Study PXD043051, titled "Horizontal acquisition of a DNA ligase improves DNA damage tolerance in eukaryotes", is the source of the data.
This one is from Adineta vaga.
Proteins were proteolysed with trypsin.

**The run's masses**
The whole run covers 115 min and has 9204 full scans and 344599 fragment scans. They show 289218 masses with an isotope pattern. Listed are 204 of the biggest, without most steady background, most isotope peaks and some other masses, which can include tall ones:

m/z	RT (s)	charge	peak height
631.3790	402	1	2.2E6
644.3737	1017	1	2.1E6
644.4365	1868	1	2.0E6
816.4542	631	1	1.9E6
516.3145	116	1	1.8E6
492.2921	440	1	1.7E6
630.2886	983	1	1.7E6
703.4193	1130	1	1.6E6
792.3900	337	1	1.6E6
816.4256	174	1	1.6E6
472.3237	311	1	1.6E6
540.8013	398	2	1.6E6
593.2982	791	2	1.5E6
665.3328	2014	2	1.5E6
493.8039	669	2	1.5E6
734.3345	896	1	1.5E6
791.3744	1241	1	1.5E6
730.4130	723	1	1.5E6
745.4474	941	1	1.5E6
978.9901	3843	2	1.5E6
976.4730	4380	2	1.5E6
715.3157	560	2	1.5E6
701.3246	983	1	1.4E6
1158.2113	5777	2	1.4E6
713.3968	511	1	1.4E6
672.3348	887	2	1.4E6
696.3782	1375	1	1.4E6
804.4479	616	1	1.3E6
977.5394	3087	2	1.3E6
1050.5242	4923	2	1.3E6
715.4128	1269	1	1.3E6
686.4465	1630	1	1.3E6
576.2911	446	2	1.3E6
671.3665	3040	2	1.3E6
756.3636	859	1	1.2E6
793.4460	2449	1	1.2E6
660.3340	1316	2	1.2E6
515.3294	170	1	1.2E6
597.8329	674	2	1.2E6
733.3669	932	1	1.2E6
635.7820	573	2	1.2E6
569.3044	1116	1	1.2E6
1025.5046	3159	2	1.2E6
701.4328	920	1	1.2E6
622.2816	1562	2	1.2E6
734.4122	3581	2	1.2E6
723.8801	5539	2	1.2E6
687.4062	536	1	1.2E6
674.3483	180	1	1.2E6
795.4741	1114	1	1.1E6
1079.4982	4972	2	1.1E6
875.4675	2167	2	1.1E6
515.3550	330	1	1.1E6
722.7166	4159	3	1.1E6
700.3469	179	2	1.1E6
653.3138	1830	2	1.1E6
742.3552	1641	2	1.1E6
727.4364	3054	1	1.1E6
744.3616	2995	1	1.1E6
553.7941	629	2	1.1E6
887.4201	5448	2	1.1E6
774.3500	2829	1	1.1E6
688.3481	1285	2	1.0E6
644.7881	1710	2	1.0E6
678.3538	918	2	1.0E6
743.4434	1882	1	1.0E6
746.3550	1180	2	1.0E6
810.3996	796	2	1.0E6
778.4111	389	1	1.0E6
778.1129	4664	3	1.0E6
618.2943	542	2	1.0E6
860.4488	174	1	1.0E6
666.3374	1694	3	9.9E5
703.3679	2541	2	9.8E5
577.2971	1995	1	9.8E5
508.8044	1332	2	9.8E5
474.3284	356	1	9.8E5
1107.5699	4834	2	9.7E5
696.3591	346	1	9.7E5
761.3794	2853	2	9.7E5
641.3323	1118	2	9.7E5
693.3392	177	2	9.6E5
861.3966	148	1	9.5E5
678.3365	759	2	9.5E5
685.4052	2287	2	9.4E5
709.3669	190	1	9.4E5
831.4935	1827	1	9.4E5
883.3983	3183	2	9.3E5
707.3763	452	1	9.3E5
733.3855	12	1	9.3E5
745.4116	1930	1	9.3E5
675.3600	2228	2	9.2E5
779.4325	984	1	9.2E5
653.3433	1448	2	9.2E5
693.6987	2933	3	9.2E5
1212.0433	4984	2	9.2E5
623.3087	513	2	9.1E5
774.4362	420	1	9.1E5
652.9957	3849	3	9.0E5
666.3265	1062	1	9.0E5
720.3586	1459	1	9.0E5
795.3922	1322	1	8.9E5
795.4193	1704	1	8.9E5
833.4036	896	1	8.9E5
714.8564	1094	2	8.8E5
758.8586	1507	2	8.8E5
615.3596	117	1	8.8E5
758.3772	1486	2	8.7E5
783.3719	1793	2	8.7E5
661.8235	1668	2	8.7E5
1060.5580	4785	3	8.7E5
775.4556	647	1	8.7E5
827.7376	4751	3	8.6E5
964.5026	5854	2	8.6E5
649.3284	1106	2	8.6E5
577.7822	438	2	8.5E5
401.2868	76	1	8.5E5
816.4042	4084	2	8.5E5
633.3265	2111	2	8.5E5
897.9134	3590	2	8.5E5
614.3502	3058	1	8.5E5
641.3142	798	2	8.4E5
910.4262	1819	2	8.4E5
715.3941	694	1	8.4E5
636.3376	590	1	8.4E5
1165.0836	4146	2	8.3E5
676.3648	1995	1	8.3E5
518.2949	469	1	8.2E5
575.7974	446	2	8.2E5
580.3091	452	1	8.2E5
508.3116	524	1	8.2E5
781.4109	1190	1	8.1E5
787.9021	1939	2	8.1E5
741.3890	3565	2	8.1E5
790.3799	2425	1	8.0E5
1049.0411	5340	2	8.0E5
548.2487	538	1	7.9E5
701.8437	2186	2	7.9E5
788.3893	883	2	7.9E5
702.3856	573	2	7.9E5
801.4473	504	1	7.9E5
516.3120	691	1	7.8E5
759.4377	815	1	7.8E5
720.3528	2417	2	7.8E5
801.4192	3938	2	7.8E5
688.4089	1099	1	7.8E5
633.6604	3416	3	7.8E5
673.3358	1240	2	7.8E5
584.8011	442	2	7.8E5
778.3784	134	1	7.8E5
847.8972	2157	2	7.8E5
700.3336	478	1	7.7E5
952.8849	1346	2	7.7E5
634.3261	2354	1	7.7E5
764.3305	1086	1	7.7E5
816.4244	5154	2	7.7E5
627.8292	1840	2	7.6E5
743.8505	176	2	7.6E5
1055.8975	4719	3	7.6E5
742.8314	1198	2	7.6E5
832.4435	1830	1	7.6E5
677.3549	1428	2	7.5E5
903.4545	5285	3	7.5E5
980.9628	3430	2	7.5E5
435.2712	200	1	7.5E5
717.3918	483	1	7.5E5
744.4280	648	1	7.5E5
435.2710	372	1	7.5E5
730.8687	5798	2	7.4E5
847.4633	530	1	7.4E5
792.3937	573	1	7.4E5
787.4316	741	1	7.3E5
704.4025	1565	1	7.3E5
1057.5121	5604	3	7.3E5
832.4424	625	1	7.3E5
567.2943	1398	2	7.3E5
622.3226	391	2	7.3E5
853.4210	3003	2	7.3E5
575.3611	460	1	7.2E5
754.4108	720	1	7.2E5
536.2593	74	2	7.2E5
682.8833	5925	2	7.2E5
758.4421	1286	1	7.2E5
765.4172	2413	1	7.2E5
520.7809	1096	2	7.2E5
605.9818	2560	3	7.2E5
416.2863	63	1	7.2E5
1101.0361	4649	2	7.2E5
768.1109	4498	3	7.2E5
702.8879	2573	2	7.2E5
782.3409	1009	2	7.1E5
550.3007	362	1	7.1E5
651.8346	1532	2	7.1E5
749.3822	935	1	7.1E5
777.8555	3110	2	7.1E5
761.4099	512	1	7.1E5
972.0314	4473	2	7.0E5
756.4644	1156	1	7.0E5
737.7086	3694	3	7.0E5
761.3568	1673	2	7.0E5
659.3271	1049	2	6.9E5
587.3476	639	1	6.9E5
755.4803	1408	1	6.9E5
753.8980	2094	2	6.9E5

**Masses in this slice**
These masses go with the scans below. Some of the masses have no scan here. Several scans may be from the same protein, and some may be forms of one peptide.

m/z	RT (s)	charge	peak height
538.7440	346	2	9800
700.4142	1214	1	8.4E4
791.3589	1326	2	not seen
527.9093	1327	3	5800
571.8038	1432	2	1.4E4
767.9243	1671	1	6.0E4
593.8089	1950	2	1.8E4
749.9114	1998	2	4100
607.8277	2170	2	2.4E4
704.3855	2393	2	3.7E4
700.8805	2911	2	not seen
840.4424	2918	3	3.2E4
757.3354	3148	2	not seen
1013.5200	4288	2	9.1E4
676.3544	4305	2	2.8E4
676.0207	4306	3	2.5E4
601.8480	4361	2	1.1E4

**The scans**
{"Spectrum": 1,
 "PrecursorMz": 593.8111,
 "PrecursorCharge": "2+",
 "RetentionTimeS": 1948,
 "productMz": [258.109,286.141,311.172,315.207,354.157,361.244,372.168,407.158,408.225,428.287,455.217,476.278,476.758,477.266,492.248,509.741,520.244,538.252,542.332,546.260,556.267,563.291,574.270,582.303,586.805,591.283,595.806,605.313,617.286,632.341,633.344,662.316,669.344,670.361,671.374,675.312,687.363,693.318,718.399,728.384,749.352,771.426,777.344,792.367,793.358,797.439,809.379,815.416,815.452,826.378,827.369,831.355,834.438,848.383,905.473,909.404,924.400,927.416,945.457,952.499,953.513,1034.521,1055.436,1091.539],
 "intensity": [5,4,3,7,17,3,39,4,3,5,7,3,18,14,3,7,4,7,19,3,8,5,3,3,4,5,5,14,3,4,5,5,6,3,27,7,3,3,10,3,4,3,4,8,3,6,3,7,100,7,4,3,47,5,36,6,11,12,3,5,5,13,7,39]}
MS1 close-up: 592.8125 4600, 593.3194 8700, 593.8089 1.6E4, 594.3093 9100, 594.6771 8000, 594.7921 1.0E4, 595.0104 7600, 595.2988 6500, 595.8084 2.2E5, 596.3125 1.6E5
Top candidate: SFHPIEDTLK
Assignment confidence: 0.99
Next best: -
Peak annotations:
b(3)-18: 354.157
y(3): 361.244
b(3): 372.168
y(7)^2+: 408.225
b(8)-18^2+: 455.217
y(4): 476.278
y(8)^2+: 476.758
b(5): 582.303
y(5): 605.313
internal-PIEDTL: 669.344
y(6): 718.399
y(7)-18: 797.439
y(7): 815.452
b(7): 826.378
b(8)-18: 909.404
b(8): 927.416
y(8): 952.499

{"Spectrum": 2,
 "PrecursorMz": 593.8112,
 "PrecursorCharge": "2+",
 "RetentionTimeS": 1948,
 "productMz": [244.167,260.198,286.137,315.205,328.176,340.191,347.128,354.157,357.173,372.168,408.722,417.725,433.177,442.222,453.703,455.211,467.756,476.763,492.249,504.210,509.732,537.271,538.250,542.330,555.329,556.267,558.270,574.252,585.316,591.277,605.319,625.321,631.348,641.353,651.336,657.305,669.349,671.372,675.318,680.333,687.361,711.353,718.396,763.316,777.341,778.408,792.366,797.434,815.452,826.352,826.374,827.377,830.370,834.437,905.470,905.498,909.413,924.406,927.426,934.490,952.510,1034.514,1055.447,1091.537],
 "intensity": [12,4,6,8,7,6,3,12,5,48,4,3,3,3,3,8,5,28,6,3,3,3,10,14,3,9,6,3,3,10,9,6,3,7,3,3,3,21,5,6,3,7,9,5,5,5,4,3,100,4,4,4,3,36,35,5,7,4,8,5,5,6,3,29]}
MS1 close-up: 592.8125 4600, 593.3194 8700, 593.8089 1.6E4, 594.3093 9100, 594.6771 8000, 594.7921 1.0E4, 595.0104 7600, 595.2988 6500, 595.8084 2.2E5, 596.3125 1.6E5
Same precursor as scan 1 and at about the same time. Shared peaks include that scan's b(3), b(7), b(8), y(5), y(6), y(7), y(8) and y(8)^2+.
Top candidate: SFHPIEDTLK
Assignment confidence: 0.99
Next best: -
Peak annotations:
y(2): 260.198
internal-PIE: 340.191
b(3)-18: 354.157
b(3): 372.168
b(8)-18^2+: 455.211
y(8)-18^2+: 467.756
y(8)^2+: 476.763
internal-PIEDT: 556.267
y(5): 605.319
internal-PIEDTL: 669.349
b(6): 711.353
y(6): 718.396
y(7)-18: 797.434
y(7): 815.452
b(7): 826.374
b(7) isotope: 827.377
b(8)-18: 909.413
b(8): 927.426
y(8)-18: 934.490
y(8): 952.510

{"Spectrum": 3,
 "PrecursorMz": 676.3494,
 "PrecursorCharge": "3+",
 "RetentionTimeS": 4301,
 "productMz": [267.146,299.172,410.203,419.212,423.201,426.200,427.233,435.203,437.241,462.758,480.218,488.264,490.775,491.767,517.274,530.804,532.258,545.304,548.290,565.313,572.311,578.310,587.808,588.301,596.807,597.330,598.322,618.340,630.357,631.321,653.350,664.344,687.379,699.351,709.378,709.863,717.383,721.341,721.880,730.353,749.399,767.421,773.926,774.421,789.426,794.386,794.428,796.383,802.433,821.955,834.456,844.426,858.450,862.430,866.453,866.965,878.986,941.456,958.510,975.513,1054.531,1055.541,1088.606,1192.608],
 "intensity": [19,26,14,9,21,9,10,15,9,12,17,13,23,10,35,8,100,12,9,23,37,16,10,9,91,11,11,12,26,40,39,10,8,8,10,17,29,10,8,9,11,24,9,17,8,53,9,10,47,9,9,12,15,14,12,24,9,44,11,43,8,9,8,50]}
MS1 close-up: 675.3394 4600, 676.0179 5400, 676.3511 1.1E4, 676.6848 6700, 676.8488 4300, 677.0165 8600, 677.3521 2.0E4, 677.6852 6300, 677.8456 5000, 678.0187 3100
Top candidate: FFQGLQIPDGGVHIVGGER isolated at M+1
Assignment confidence: 0.90
Next best: -
Peak annotations:
a(2): 267.146
internal-QGL: 299.172
b(3): 423.201
internal-PDGGV: 426.200
internal-QGLQ: 427.233
b(4): 480.218
y(10)^2+: 490.775
y(5): 517.274
y(11)^2+: 548.290
y(12)-18^2+: 587.808
y(12)-17^2+: 588.301
y(12)^2+: 596.807
y(6): 630.357
y(13)^2+: 653.350
y(14)^2+: 717.383
y(7)-18: 749.399
y(7): 767.421
y(15)^2+: 773.926
y(15)^2+ isotope: 774.421
y(16)^2+: 802.433
b(7): 834.456
y(17)^2+: 866.453
y(12): 1192.608

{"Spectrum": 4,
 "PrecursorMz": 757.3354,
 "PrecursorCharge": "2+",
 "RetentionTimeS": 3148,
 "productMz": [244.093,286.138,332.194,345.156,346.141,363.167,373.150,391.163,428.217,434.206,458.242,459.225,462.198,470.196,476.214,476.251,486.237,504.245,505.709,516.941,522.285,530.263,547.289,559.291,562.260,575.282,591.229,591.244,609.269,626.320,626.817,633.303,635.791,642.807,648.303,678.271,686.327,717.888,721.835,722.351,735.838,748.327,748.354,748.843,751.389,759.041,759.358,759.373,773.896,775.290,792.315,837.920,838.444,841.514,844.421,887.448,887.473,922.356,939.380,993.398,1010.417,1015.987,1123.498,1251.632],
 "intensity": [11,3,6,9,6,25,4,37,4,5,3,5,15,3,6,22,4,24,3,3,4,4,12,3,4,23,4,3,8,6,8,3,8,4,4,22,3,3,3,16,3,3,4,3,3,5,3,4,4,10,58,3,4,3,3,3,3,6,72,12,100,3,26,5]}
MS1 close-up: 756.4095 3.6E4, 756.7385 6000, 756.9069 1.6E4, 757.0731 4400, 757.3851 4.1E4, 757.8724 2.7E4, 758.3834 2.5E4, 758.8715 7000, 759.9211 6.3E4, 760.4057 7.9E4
Top candidate: GDAFIAFNSDDDAR
Assignment confidence: 0.99
Next best: -
Peak annotations:
b(3): 244.093
a(4): 363.167
b(4)-18: 373.150
b(4): 391.163
y(8)^2+: 470.196
y(4): 476.214
a(5): 476.251
b(5)-18: 486.237
b(5): 504.245
y(9)^2+: 505.709
a(6): 547.289
y(10)^2+: 562.260
b(6): 575.282
y(5): 591.244
y(11)^2+: 635.791
y(6): 678.271
b(7): 722.351
p-18^2+: 748.327
y(7)-17: 775.290
y(7): 792.315
y(8)-17: 922.356
y(8): 939.380
y(9)-17: 993.398
y(9): 1010.417
y(10): 1123.498

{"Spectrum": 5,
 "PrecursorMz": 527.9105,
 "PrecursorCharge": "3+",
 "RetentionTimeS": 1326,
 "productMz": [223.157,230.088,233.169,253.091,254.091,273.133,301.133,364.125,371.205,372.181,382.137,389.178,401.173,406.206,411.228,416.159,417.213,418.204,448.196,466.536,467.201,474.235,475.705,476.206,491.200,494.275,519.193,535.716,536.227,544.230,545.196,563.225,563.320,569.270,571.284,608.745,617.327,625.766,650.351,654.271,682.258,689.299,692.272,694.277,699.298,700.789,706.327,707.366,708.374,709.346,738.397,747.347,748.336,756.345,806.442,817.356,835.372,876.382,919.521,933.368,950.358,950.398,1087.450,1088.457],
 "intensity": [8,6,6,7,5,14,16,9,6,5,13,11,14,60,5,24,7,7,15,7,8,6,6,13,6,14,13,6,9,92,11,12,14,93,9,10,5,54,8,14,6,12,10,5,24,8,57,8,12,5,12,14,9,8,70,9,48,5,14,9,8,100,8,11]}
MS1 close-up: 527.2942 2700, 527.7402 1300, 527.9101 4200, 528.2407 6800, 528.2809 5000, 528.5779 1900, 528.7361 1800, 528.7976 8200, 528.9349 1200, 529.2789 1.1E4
Top candidate: ALFYHDEHYGSSR
Assignment confidence: 0.99
Next best: -
Peak annotations:
internal-YH-28: 273.133
internal-YH: 301.133
internal-HDE-18: 364.125
internal-HDE: 382.137
y(4)-17: 389.178
y(4): 406.206
internal-YHD: 416.159
internal-FYH: 448.196
y(11)^3+: 466.536
y(8)^2+: 475.705
internal-HDEH: 519.193
y(9)-17^2+: 535.716
y(9)^2+: 544.230
internal-YHDE: 545.196
internal-FYHD: 563.225
y(5): 569.270
y(10)^2+: 625.766
y(6)-17: 689.299
y(11)^2+: 699.298
y(6): 706.327
b(6): 747.347
y(7)-18: 817.356
y(7): 835.372
b(7): 876.382
y(8)-17: 933.368
y(8): 950.398
y(9): 1087.450
Another precursor seems to contribute: HIVGSPFTAK, charge 2, m/z 528.80; its peaks: b(5) 494.275, y(5) 563.320, y(6) 650.351, b(7) 738.397, y(8) 806.442, y(9) 919.521

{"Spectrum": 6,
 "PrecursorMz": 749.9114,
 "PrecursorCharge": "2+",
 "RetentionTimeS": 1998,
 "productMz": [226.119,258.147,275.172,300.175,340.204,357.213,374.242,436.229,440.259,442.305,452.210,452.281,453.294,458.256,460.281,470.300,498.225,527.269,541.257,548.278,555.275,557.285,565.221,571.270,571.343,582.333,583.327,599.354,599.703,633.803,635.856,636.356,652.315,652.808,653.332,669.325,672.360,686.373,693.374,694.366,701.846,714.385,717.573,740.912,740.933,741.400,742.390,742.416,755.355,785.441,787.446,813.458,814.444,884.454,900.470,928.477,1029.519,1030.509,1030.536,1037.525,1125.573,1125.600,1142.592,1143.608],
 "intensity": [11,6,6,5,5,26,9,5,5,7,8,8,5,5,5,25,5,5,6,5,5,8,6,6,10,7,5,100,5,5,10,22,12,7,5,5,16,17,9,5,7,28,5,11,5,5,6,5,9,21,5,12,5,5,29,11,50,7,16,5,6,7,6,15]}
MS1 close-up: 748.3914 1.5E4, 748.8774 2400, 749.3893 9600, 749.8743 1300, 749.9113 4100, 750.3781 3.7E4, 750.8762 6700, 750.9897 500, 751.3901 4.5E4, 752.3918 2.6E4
Top candidate: IDKLTDVDPQVQK
Assignment confidence: 0.99
Next best: -
Peak annotations:
internal-PQ: 226.119
y(2)-17: 258.147
y(2): 275.172
b(3): 357.213
y(3): 374.242
a(4): 442.305
b(4)-18: 452.281
b(4): 470.300
b(5): 571.343
y(5)-17: 582.333
y(5): 599.354
y(11)^2+: 635.856
b(6): 686.373
y(12)^2+: 693.374
y(6): 714.385
p-18^2+: 740.912
p-17^2+: 741.400
b(7): 785.441
y(7): 813.458
b(8): 900.470
y(8): 928.477
y(9): 1029.519
b(10): 1125.573
y(10): 1142.592

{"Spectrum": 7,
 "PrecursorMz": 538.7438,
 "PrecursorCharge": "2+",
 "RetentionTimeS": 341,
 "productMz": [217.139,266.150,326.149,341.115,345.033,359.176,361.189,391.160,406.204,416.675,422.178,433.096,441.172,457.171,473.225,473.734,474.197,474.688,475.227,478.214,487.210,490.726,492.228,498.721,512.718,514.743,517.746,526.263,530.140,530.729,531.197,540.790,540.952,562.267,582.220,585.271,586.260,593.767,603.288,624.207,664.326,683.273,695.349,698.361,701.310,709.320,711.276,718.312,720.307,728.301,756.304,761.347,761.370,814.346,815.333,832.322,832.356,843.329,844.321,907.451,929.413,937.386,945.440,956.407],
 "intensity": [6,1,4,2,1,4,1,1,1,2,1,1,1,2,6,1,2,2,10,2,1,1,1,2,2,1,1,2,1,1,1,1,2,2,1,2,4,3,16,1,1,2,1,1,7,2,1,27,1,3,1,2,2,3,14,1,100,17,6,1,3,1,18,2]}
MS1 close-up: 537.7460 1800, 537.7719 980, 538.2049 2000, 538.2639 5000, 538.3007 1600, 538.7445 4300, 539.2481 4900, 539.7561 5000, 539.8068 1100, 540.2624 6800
Top candidate: MINDQNGER
Assignment confidence: 0.99
Next best: -
Peak annotations:
a(2): 217.139
b(3): 359.176
y(3): 361.189
y(7)^2+: 416.675
b(4)-17: 457.171
y(8)^2+: 473.225
b(4): 474.197
y(4): 475.227
y(5)-18: 585.271
y(5)-17: 586.260
y(5): 603.288
y(6): 718.312
b(7)-17: 756.304
y(7)-18: 814.346
y(7)-17: 815.333
y(7): 832.356
y(8): 945.440

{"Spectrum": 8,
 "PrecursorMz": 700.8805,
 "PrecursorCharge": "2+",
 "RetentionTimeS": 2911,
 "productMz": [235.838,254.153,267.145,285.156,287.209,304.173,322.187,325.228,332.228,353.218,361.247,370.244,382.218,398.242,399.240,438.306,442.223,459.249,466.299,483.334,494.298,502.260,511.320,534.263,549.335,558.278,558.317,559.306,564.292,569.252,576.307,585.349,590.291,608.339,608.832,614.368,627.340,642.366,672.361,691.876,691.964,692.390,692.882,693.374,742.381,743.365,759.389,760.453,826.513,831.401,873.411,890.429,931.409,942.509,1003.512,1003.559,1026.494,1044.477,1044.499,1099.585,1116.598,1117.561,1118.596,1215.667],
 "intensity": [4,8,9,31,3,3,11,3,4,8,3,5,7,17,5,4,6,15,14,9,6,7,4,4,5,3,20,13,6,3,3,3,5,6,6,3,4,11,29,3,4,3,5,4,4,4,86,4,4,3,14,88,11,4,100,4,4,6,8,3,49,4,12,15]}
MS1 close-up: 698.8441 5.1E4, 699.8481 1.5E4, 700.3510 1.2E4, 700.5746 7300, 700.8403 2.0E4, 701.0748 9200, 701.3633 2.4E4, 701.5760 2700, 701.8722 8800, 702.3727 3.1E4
Top candidate: GQVLLMSNVHFR
Assignment confidence: 0.99
Next best: -
Peak annotations:
b(3)-18: 267.145
b(3): 285.156
y(2): 322.187
a(4): 370.244
b(4): 398.242
y(3)-17: 442.223
y(3): 459.249
b(5)-17: 494.298
y(8)^2+: 502.260
b(5): 511.320
y(4): 558.317
y(10)^2+: 608.339
a(6): 614.368
b(6): 642.366
y(5): 672.361
p-18^2+: 691.876
y(6): 759.389
y(7)-17: 873.411
y(7): 890.429
b(9): 942.509
y(8): 1003.512
y(9)-17: 1099.585
y(9): 1116.598
y(10): 1215.667

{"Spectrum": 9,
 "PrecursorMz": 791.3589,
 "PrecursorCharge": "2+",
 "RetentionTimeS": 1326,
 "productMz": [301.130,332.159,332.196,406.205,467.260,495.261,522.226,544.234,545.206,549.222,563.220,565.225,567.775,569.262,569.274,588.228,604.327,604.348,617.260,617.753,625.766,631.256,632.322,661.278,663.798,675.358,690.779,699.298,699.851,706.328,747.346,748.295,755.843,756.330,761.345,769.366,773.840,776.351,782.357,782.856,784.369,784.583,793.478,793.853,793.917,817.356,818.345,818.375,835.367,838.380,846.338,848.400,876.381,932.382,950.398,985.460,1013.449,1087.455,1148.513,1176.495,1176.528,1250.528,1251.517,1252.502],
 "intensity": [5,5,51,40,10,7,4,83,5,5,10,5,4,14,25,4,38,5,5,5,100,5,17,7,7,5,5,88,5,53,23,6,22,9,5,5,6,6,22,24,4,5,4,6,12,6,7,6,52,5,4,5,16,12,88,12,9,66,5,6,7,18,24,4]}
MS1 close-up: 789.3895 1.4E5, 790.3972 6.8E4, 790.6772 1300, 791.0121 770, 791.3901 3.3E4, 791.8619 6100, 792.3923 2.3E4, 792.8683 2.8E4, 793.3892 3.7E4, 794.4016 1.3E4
The same neutral mass as scan 5, at another charge and at about the same time. Shared peaks include that scan's y(5), y(6), y(7), y(8), y(9), y(9)^2+, y(10)^2+ and y(11)^2+.
Top candidate: ALFYHDEHYGSSR
Assignment confidence: 0.99
Next best: -
Peak annotations:
internal-YH: 301.130
y(3)-17: 332.159
b(3): 332.196
y(4): 406.205
b(4): 495.261
y(9)^2+: 544.234
y(5): 569.262
a(5): 604.327
b(10)^2+: 617.260
y(10)^2+: 625.766
b(5): 632.322
y(11)-17^2+: 690.779
y(11)^2+: 699.298
y(6): 706.328
b(6): 747.346
y(12)^2+: 755.843
p-18^2+: 782.357
p-17^2+: 782.856
y(7)-18: 817.356
y(7)-17: 818.345
y(7): 835.367
a(7): 848.400
b(7): 876.381
y(8)-18: 932.382
y(8): 950.398
a(8): 985.460
b(8): 1013.449
y(9): 1087.455
a(9): 1148.513
b(9): 1176.495
y(10): 1250.528

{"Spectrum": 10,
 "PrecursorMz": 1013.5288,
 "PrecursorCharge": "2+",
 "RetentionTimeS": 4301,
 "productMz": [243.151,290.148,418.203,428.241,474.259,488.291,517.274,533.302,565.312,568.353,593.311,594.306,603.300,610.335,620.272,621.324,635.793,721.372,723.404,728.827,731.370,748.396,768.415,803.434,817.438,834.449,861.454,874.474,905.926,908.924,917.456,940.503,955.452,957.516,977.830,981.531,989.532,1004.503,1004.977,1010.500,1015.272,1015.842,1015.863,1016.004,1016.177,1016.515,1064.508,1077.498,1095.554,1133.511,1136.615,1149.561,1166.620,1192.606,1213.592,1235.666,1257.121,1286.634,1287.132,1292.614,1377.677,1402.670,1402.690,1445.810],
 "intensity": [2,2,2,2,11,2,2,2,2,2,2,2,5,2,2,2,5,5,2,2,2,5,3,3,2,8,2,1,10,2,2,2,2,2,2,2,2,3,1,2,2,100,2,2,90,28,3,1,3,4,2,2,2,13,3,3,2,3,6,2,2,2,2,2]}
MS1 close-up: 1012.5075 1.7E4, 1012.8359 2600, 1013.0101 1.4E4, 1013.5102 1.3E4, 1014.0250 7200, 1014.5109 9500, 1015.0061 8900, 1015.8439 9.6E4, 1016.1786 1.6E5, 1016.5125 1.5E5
Top candidate: FFQGLQIPDGGVHIVGGER
Assignment confidence: 0.90
Next best: -
Peak annotations:
y(4): 418.203
y(5): 517.274
a(5): 565.312
b(5): 593.311
b(6): 721.372
b(7): 834.449
y(11): 1095.554
y(12): 1192.606

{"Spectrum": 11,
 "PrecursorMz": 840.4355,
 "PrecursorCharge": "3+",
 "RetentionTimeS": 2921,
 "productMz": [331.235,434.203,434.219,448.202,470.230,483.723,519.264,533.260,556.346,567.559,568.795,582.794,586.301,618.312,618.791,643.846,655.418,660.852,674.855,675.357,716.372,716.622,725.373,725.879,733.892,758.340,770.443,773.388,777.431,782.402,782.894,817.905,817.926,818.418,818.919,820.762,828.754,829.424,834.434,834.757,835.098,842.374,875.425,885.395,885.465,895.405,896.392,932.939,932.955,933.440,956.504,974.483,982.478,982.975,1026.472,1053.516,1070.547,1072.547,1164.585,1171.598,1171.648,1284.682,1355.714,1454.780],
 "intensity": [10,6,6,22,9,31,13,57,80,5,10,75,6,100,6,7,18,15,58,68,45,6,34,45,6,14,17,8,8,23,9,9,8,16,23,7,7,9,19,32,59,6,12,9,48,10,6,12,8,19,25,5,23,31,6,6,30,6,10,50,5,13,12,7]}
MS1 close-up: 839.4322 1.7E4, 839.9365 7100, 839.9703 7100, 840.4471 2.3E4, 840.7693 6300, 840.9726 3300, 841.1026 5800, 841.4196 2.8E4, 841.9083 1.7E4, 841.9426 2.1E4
Top candidate: DSSGRPTGHAVVALTNADDVPQALK
Assignment confidence: 0.99
Next best: -
Peak annotations:
y(3): 331.235
b(9)^2+: 448.202
b(10)^2+: 483.723
b(11)^2+: 533.260
y(5): 556.346
b(12)^2+: 582.794
y(11)^2+: 586.301
b(13)^2+: 618.312
y(6): 655.418
b(14)^2+: 674.855
b(14)^2+ isotope: 675.357
b(15)-18^2+: 716.372
b(15)^2+: 725.373
b(15)^2+ isotope: 725.879
b(8): 758.340
y(7): 770.443
b(16)-18^2+: 773.388
y(15)^2+: 777.431
b(16)^2+: 782.402
b(17)^2+: 817.926
p-18^3+: 834.434
p-17^3+: 834.757
p-17^3+ isotope: 835.098
b(18)^2+: 875.425
y(8): 885.465
b(9): 895.405
b(19)^2+: 932.939
b(19)^2+ isotope: 933.440
y(9): 956.504
b(20)^2+: 982.478
b(20)^2+ isotope: 982.975
y(10)-17: 1053.516
y(10): 1070.547
b(12): 1164.585
y(11): 1171.598
y(12): 1284.682
y(13): 1355.714
y(14): 1454.780

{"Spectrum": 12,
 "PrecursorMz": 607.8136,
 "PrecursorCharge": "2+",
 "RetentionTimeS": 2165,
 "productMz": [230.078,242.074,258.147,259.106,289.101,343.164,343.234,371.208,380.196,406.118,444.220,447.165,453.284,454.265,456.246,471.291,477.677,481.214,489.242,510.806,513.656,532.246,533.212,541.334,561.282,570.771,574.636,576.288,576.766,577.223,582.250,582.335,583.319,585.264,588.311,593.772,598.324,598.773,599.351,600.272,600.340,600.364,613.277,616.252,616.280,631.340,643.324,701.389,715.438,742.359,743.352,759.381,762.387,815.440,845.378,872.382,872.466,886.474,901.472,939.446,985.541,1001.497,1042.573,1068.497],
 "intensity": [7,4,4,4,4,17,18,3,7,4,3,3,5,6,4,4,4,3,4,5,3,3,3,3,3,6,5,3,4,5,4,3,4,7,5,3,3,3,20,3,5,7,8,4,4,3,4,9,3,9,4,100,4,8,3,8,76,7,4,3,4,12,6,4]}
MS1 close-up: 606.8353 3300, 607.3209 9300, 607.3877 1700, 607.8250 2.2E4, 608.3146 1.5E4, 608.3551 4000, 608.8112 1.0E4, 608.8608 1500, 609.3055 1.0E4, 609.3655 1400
Top candidate: DGGLIC(cam)QQPVK
Assignment confidence: 0.99
Next best: -
Peak annotations:
b(3): 230.078
b(4): 343.164
y(3): 343.234
y(6)^2+: 380.196
y(4)-18: 453.284
y(4)-17: 454.265
b(5): 456.246
y(4): 471.291
y(5)-17: 582.335
y(5): 599.351
b(6): 616.280
y(6)-17: 742.359
y(6): 759.381
b(8): 872.382
y(7): 872.466
y(8): 985.541
y(9): 1042.573
b(10): 1068.497

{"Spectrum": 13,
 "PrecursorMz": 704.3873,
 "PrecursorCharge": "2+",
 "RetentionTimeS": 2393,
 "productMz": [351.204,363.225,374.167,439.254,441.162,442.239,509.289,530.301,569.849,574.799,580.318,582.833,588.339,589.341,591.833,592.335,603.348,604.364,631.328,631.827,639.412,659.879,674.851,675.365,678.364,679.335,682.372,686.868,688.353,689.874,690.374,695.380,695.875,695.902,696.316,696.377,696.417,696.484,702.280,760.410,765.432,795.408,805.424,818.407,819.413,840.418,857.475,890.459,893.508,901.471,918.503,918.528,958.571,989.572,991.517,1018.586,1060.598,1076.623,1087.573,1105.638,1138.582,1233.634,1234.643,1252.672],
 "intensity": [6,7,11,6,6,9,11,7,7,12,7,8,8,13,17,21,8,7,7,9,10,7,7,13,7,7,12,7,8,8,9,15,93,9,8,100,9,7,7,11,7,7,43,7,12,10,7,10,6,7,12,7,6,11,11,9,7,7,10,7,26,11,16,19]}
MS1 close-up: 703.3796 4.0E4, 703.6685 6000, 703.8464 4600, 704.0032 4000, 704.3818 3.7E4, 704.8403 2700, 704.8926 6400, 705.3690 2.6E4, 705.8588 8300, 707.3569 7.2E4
Top candidate: RLFTASEIVSER
Assignment confidence: 0.99
Next best: -
Peak annotations:
y(3)-17: 374.167
b(9)^2+: 509.289
b(5): 589.341
y(5): 603.348
p-18^2+: 695.380
p-17^2+: 695.875
p-17^2+ isotope: 696.377
b(7): 805.424
y(7): 819.413
y(8): 890.459
b(8)-17: 901.471
b(8): 918.503
y(9): 991.517
b(10)-17: 1087.573
y(10): 1138.582
b(11): 1233.634
y(11)-17: 1234.643

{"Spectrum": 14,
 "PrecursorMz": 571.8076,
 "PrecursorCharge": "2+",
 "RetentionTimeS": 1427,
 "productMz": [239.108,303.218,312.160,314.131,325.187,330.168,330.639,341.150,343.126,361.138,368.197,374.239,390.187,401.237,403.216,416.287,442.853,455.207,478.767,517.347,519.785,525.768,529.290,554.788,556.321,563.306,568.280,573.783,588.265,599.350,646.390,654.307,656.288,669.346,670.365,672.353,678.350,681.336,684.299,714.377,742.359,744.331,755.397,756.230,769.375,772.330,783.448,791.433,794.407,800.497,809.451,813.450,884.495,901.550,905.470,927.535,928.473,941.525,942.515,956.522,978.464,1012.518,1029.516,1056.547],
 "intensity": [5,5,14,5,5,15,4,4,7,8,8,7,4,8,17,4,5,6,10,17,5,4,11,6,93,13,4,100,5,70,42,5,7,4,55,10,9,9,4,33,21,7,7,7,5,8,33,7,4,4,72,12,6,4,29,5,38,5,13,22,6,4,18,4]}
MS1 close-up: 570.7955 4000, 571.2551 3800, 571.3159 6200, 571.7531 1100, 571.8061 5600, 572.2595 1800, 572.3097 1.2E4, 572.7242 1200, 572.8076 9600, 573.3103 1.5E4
Compared with scan 6, the neutral mass is about 356.21 Da lighter. Shared peaks include that scan's y(3), y(5), y(6), y(7), y(8) and y(9). Shifted by that mass: that scan's b(6) to 330.168 (b(3) here), b(10) to 769.375 (b(7) here).
Top candidate: LTDVDPQVQK
Assignment confidence: 0.95
Next best: -
Peak annotations:
b(3)-18: 312.160
internal-PQV: 325.187
b(3): 330.168
y(3): 374.239
y(5): 599.350
y(6): 714.377
b(7): 769.375
y(7): 813.450
y(8): 928.473
y(9): 1029.516

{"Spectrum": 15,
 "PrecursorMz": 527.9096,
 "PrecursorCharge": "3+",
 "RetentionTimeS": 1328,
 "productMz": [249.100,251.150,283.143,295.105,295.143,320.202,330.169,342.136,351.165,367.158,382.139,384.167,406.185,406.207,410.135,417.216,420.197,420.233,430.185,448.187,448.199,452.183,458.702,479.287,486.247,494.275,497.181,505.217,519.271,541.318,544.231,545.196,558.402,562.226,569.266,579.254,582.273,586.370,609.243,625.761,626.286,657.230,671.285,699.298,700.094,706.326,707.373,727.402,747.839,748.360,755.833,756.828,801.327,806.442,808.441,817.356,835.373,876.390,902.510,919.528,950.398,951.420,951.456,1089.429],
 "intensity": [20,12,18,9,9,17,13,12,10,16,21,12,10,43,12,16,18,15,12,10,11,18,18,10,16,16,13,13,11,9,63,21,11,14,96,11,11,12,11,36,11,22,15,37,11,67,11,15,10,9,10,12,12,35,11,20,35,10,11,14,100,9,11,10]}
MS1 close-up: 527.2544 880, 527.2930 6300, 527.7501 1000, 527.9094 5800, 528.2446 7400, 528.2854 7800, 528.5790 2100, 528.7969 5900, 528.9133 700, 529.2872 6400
Same precursor as scan 5 and at about the same time. Recurring here: scan 5's y(4), y(5), y(6), y(7), y(8), y(9)^2+, y(10)^2+ and y(11)^2+.
Top candidate: ALFYHDEHYGSSR
Assignment confidence: 0.99
Next best: -
Peak annotations:
internal-HDE: 382.139
y(4): 406.207
internal-FYH: 448.199
y(9)^2+: 544.231
internal-YHDE: 545.196
y(5): 569.266
y(10)^2+: 625.761
y(11)^2+: 699.298
y(6): 706.326
y(12)^2+: 755.833
y(7)-18: 817.356
y(7): 835.373
b(7): 876.390
y(8): 950.398
Another precursor seems to contribute: HIVGSPFTAK, charge 2, m/z 528.80; its peaks: b(2) 251.150, b(5) 494.275, y(7) 707.373, y(8) 806.442, y(9) 919.528

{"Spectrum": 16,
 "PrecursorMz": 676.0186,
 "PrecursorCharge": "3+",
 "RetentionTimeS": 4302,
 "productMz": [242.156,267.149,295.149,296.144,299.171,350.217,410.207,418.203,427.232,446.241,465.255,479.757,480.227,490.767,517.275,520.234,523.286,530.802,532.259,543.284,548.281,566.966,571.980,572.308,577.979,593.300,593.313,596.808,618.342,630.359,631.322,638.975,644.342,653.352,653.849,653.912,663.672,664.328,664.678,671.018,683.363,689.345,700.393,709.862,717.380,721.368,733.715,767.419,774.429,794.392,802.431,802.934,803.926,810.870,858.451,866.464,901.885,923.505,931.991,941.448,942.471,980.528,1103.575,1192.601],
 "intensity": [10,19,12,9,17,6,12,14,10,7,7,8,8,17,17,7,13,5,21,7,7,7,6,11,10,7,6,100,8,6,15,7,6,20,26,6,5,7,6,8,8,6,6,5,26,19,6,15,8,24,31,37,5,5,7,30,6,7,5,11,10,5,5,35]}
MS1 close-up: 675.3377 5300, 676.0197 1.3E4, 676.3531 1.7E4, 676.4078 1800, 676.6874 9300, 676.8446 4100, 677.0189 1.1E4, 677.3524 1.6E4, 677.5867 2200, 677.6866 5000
Same neutral mass as scan 10, in a different charge state and at about the same time. Recurring here: scan 10's b(5), b(6), y(4), y(5) and y(12).
Top candidate: FFQGLQIPDGGVHIVGGER
Assignment confidence: 0.99
Next best: -
Peak annotations:
a(2): 267.149
b(2): 295.149
internal-QGL: 299.171
internal-VHI: 350.217
y(4): 418.203
internal-QGLQ: 427.232
internal-FQGL: 446.241
b(4): 480.227
y(10)^2+: 490.767
y(5): 517.275
y(11)^2+: 548.281
y(17)^3+: 577.979
b(5): 593.313
y(12)^2+: 596.808
y(6): 630.359
y(13)-18^2+: 644.342
y(13)^2+: 653.352
y(13)^2+ isotope: 653.849
y(14)^2+: 717.380
b(6): 721.368
y(7): 767.419
y(16)^2+: 802.431
y(16)^2+ isotope: 802.934
y(17)^2+: 866.464
y(9): 923.505
y(10): 980.528
y(12): 1192.601

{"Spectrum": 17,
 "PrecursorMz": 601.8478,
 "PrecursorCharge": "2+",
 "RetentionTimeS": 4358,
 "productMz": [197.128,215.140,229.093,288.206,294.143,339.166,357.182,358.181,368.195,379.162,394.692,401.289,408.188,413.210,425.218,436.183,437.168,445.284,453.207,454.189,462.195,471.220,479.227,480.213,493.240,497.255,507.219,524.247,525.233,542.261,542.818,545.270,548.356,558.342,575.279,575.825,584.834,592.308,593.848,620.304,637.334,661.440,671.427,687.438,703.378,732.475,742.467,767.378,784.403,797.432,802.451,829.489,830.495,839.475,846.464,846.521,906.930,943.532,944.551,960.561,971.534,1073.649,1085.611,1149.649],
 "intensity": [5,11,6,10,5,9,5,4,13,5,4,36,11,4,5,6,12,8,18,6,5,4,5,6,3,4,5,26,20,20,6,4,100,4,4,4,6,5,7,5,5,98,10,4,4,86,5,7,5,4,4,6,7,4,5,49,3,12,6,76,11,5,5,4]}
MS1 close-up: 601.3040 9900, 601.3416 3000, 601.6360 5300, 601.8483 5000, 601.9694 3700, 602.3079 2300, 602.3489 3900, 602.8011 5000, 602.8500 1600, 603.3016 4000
Top candidate: ELNNALFLLR
Assignment confidence: 0.99
Next best: -
Peak annotations:
a(2): 215.140
internal-NN: 229.093
y(2): 288.206
b(3)-18: 339.166
b(3): 357.182
y(3): 401.289
internal-ALFL: 445.284
b(4)-18: 453.207
b(4)-17: 454.189
b(4): 471.220
b(5)-18: 524.247
b(5)-17: 525.233
b(5): 542.261
y(4): 548.356
b(6)-18: 637.334
y(5): 661.440
y(6): 732.475
b(7)-18: 784.403
y(7)-17: 829.489
y(7)-17 isotope: 830.495
y(7): 846.521
y(8)-17: 943.532
y(8): 960.561
y(9): 1073.649

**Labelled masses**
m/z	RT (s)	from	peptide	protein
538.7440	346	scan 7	MINDQNGER	RRM domain-containing protein (A0A815CAR3)
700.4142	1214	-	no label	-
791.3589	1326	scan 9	ALFYHDEHYGSSR	a variant or close relative of RRM domain-containing protein (A0A815CAR3)
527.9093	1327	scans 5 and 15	ALFYHDEHYGSSR	a variant or close relative of RRM domain-containing protein (A0A815CAR3)
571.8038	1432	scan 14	LTDVDPQVQK	Ubiquitin-like domain-containing protein (A0A819CF18)
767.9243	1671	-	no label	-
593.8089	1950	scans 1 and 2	SFHPIEDTLK	a variant or close relative of RRM domain-containing protein (A0A815CAR3)
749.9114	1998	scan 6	IDKLTDVDPQVQK	Ubiquitin-like domain-containing protein (A0A819CF18)
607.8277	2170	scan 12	DGGLIC(cam)QQPVK	RRM domain-containing protein (A0A815CAR3)
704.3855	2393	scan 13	RLFTASEIVSER	RRM domain-containing protein (A0A815CAR3)
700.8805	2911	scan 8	GQVLLMSNVHFR	RRM domain-containing protein (A0A815CAR3)
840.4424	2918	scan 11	DSSGRPTGHAVVALTNADDVPQALK	a variant or close relative of RRM domain-containing protein (A0A815CAR3)
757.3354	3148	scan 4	GDAFIAFNSDDDAR	RRM domain-containing protein (A0A815CAR3)
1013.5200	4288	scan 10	FFQGLQIPDGGVHIVGGER	RRM domain-containing protein (A0A815CAR3)
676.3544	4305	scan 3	FFQGLQIPDGGVHIVGGER isolated at M+1	RRM domain-containing protein (A0A815CAR3)
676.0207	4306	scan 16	FFQGLQIPDGGVHIVGGER	RRM domain-containing protein (A0A815CAR3)
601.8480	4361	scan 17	ELNNALFLLR	RRM domain-containing protein (A0A815CAR3)

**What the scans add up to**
- Scans 1, 2, 3, 4, 5, 7, 8, 9, 10, 11, 12, 13, 15, 16 and 17: 10 peptides of RRM domain-containing protein (EDS130_LOCUS29380, A0A815CAR3, Adineta ricciae) or of its close relatives.
- Scans 6 and 14: 2 peptides of Ubiquitin-like domain-containing protein (BJG266_LOCUS8756, A0A819CF18, Adineta steineri). These scans cover residues 60-72 of its 266 residues.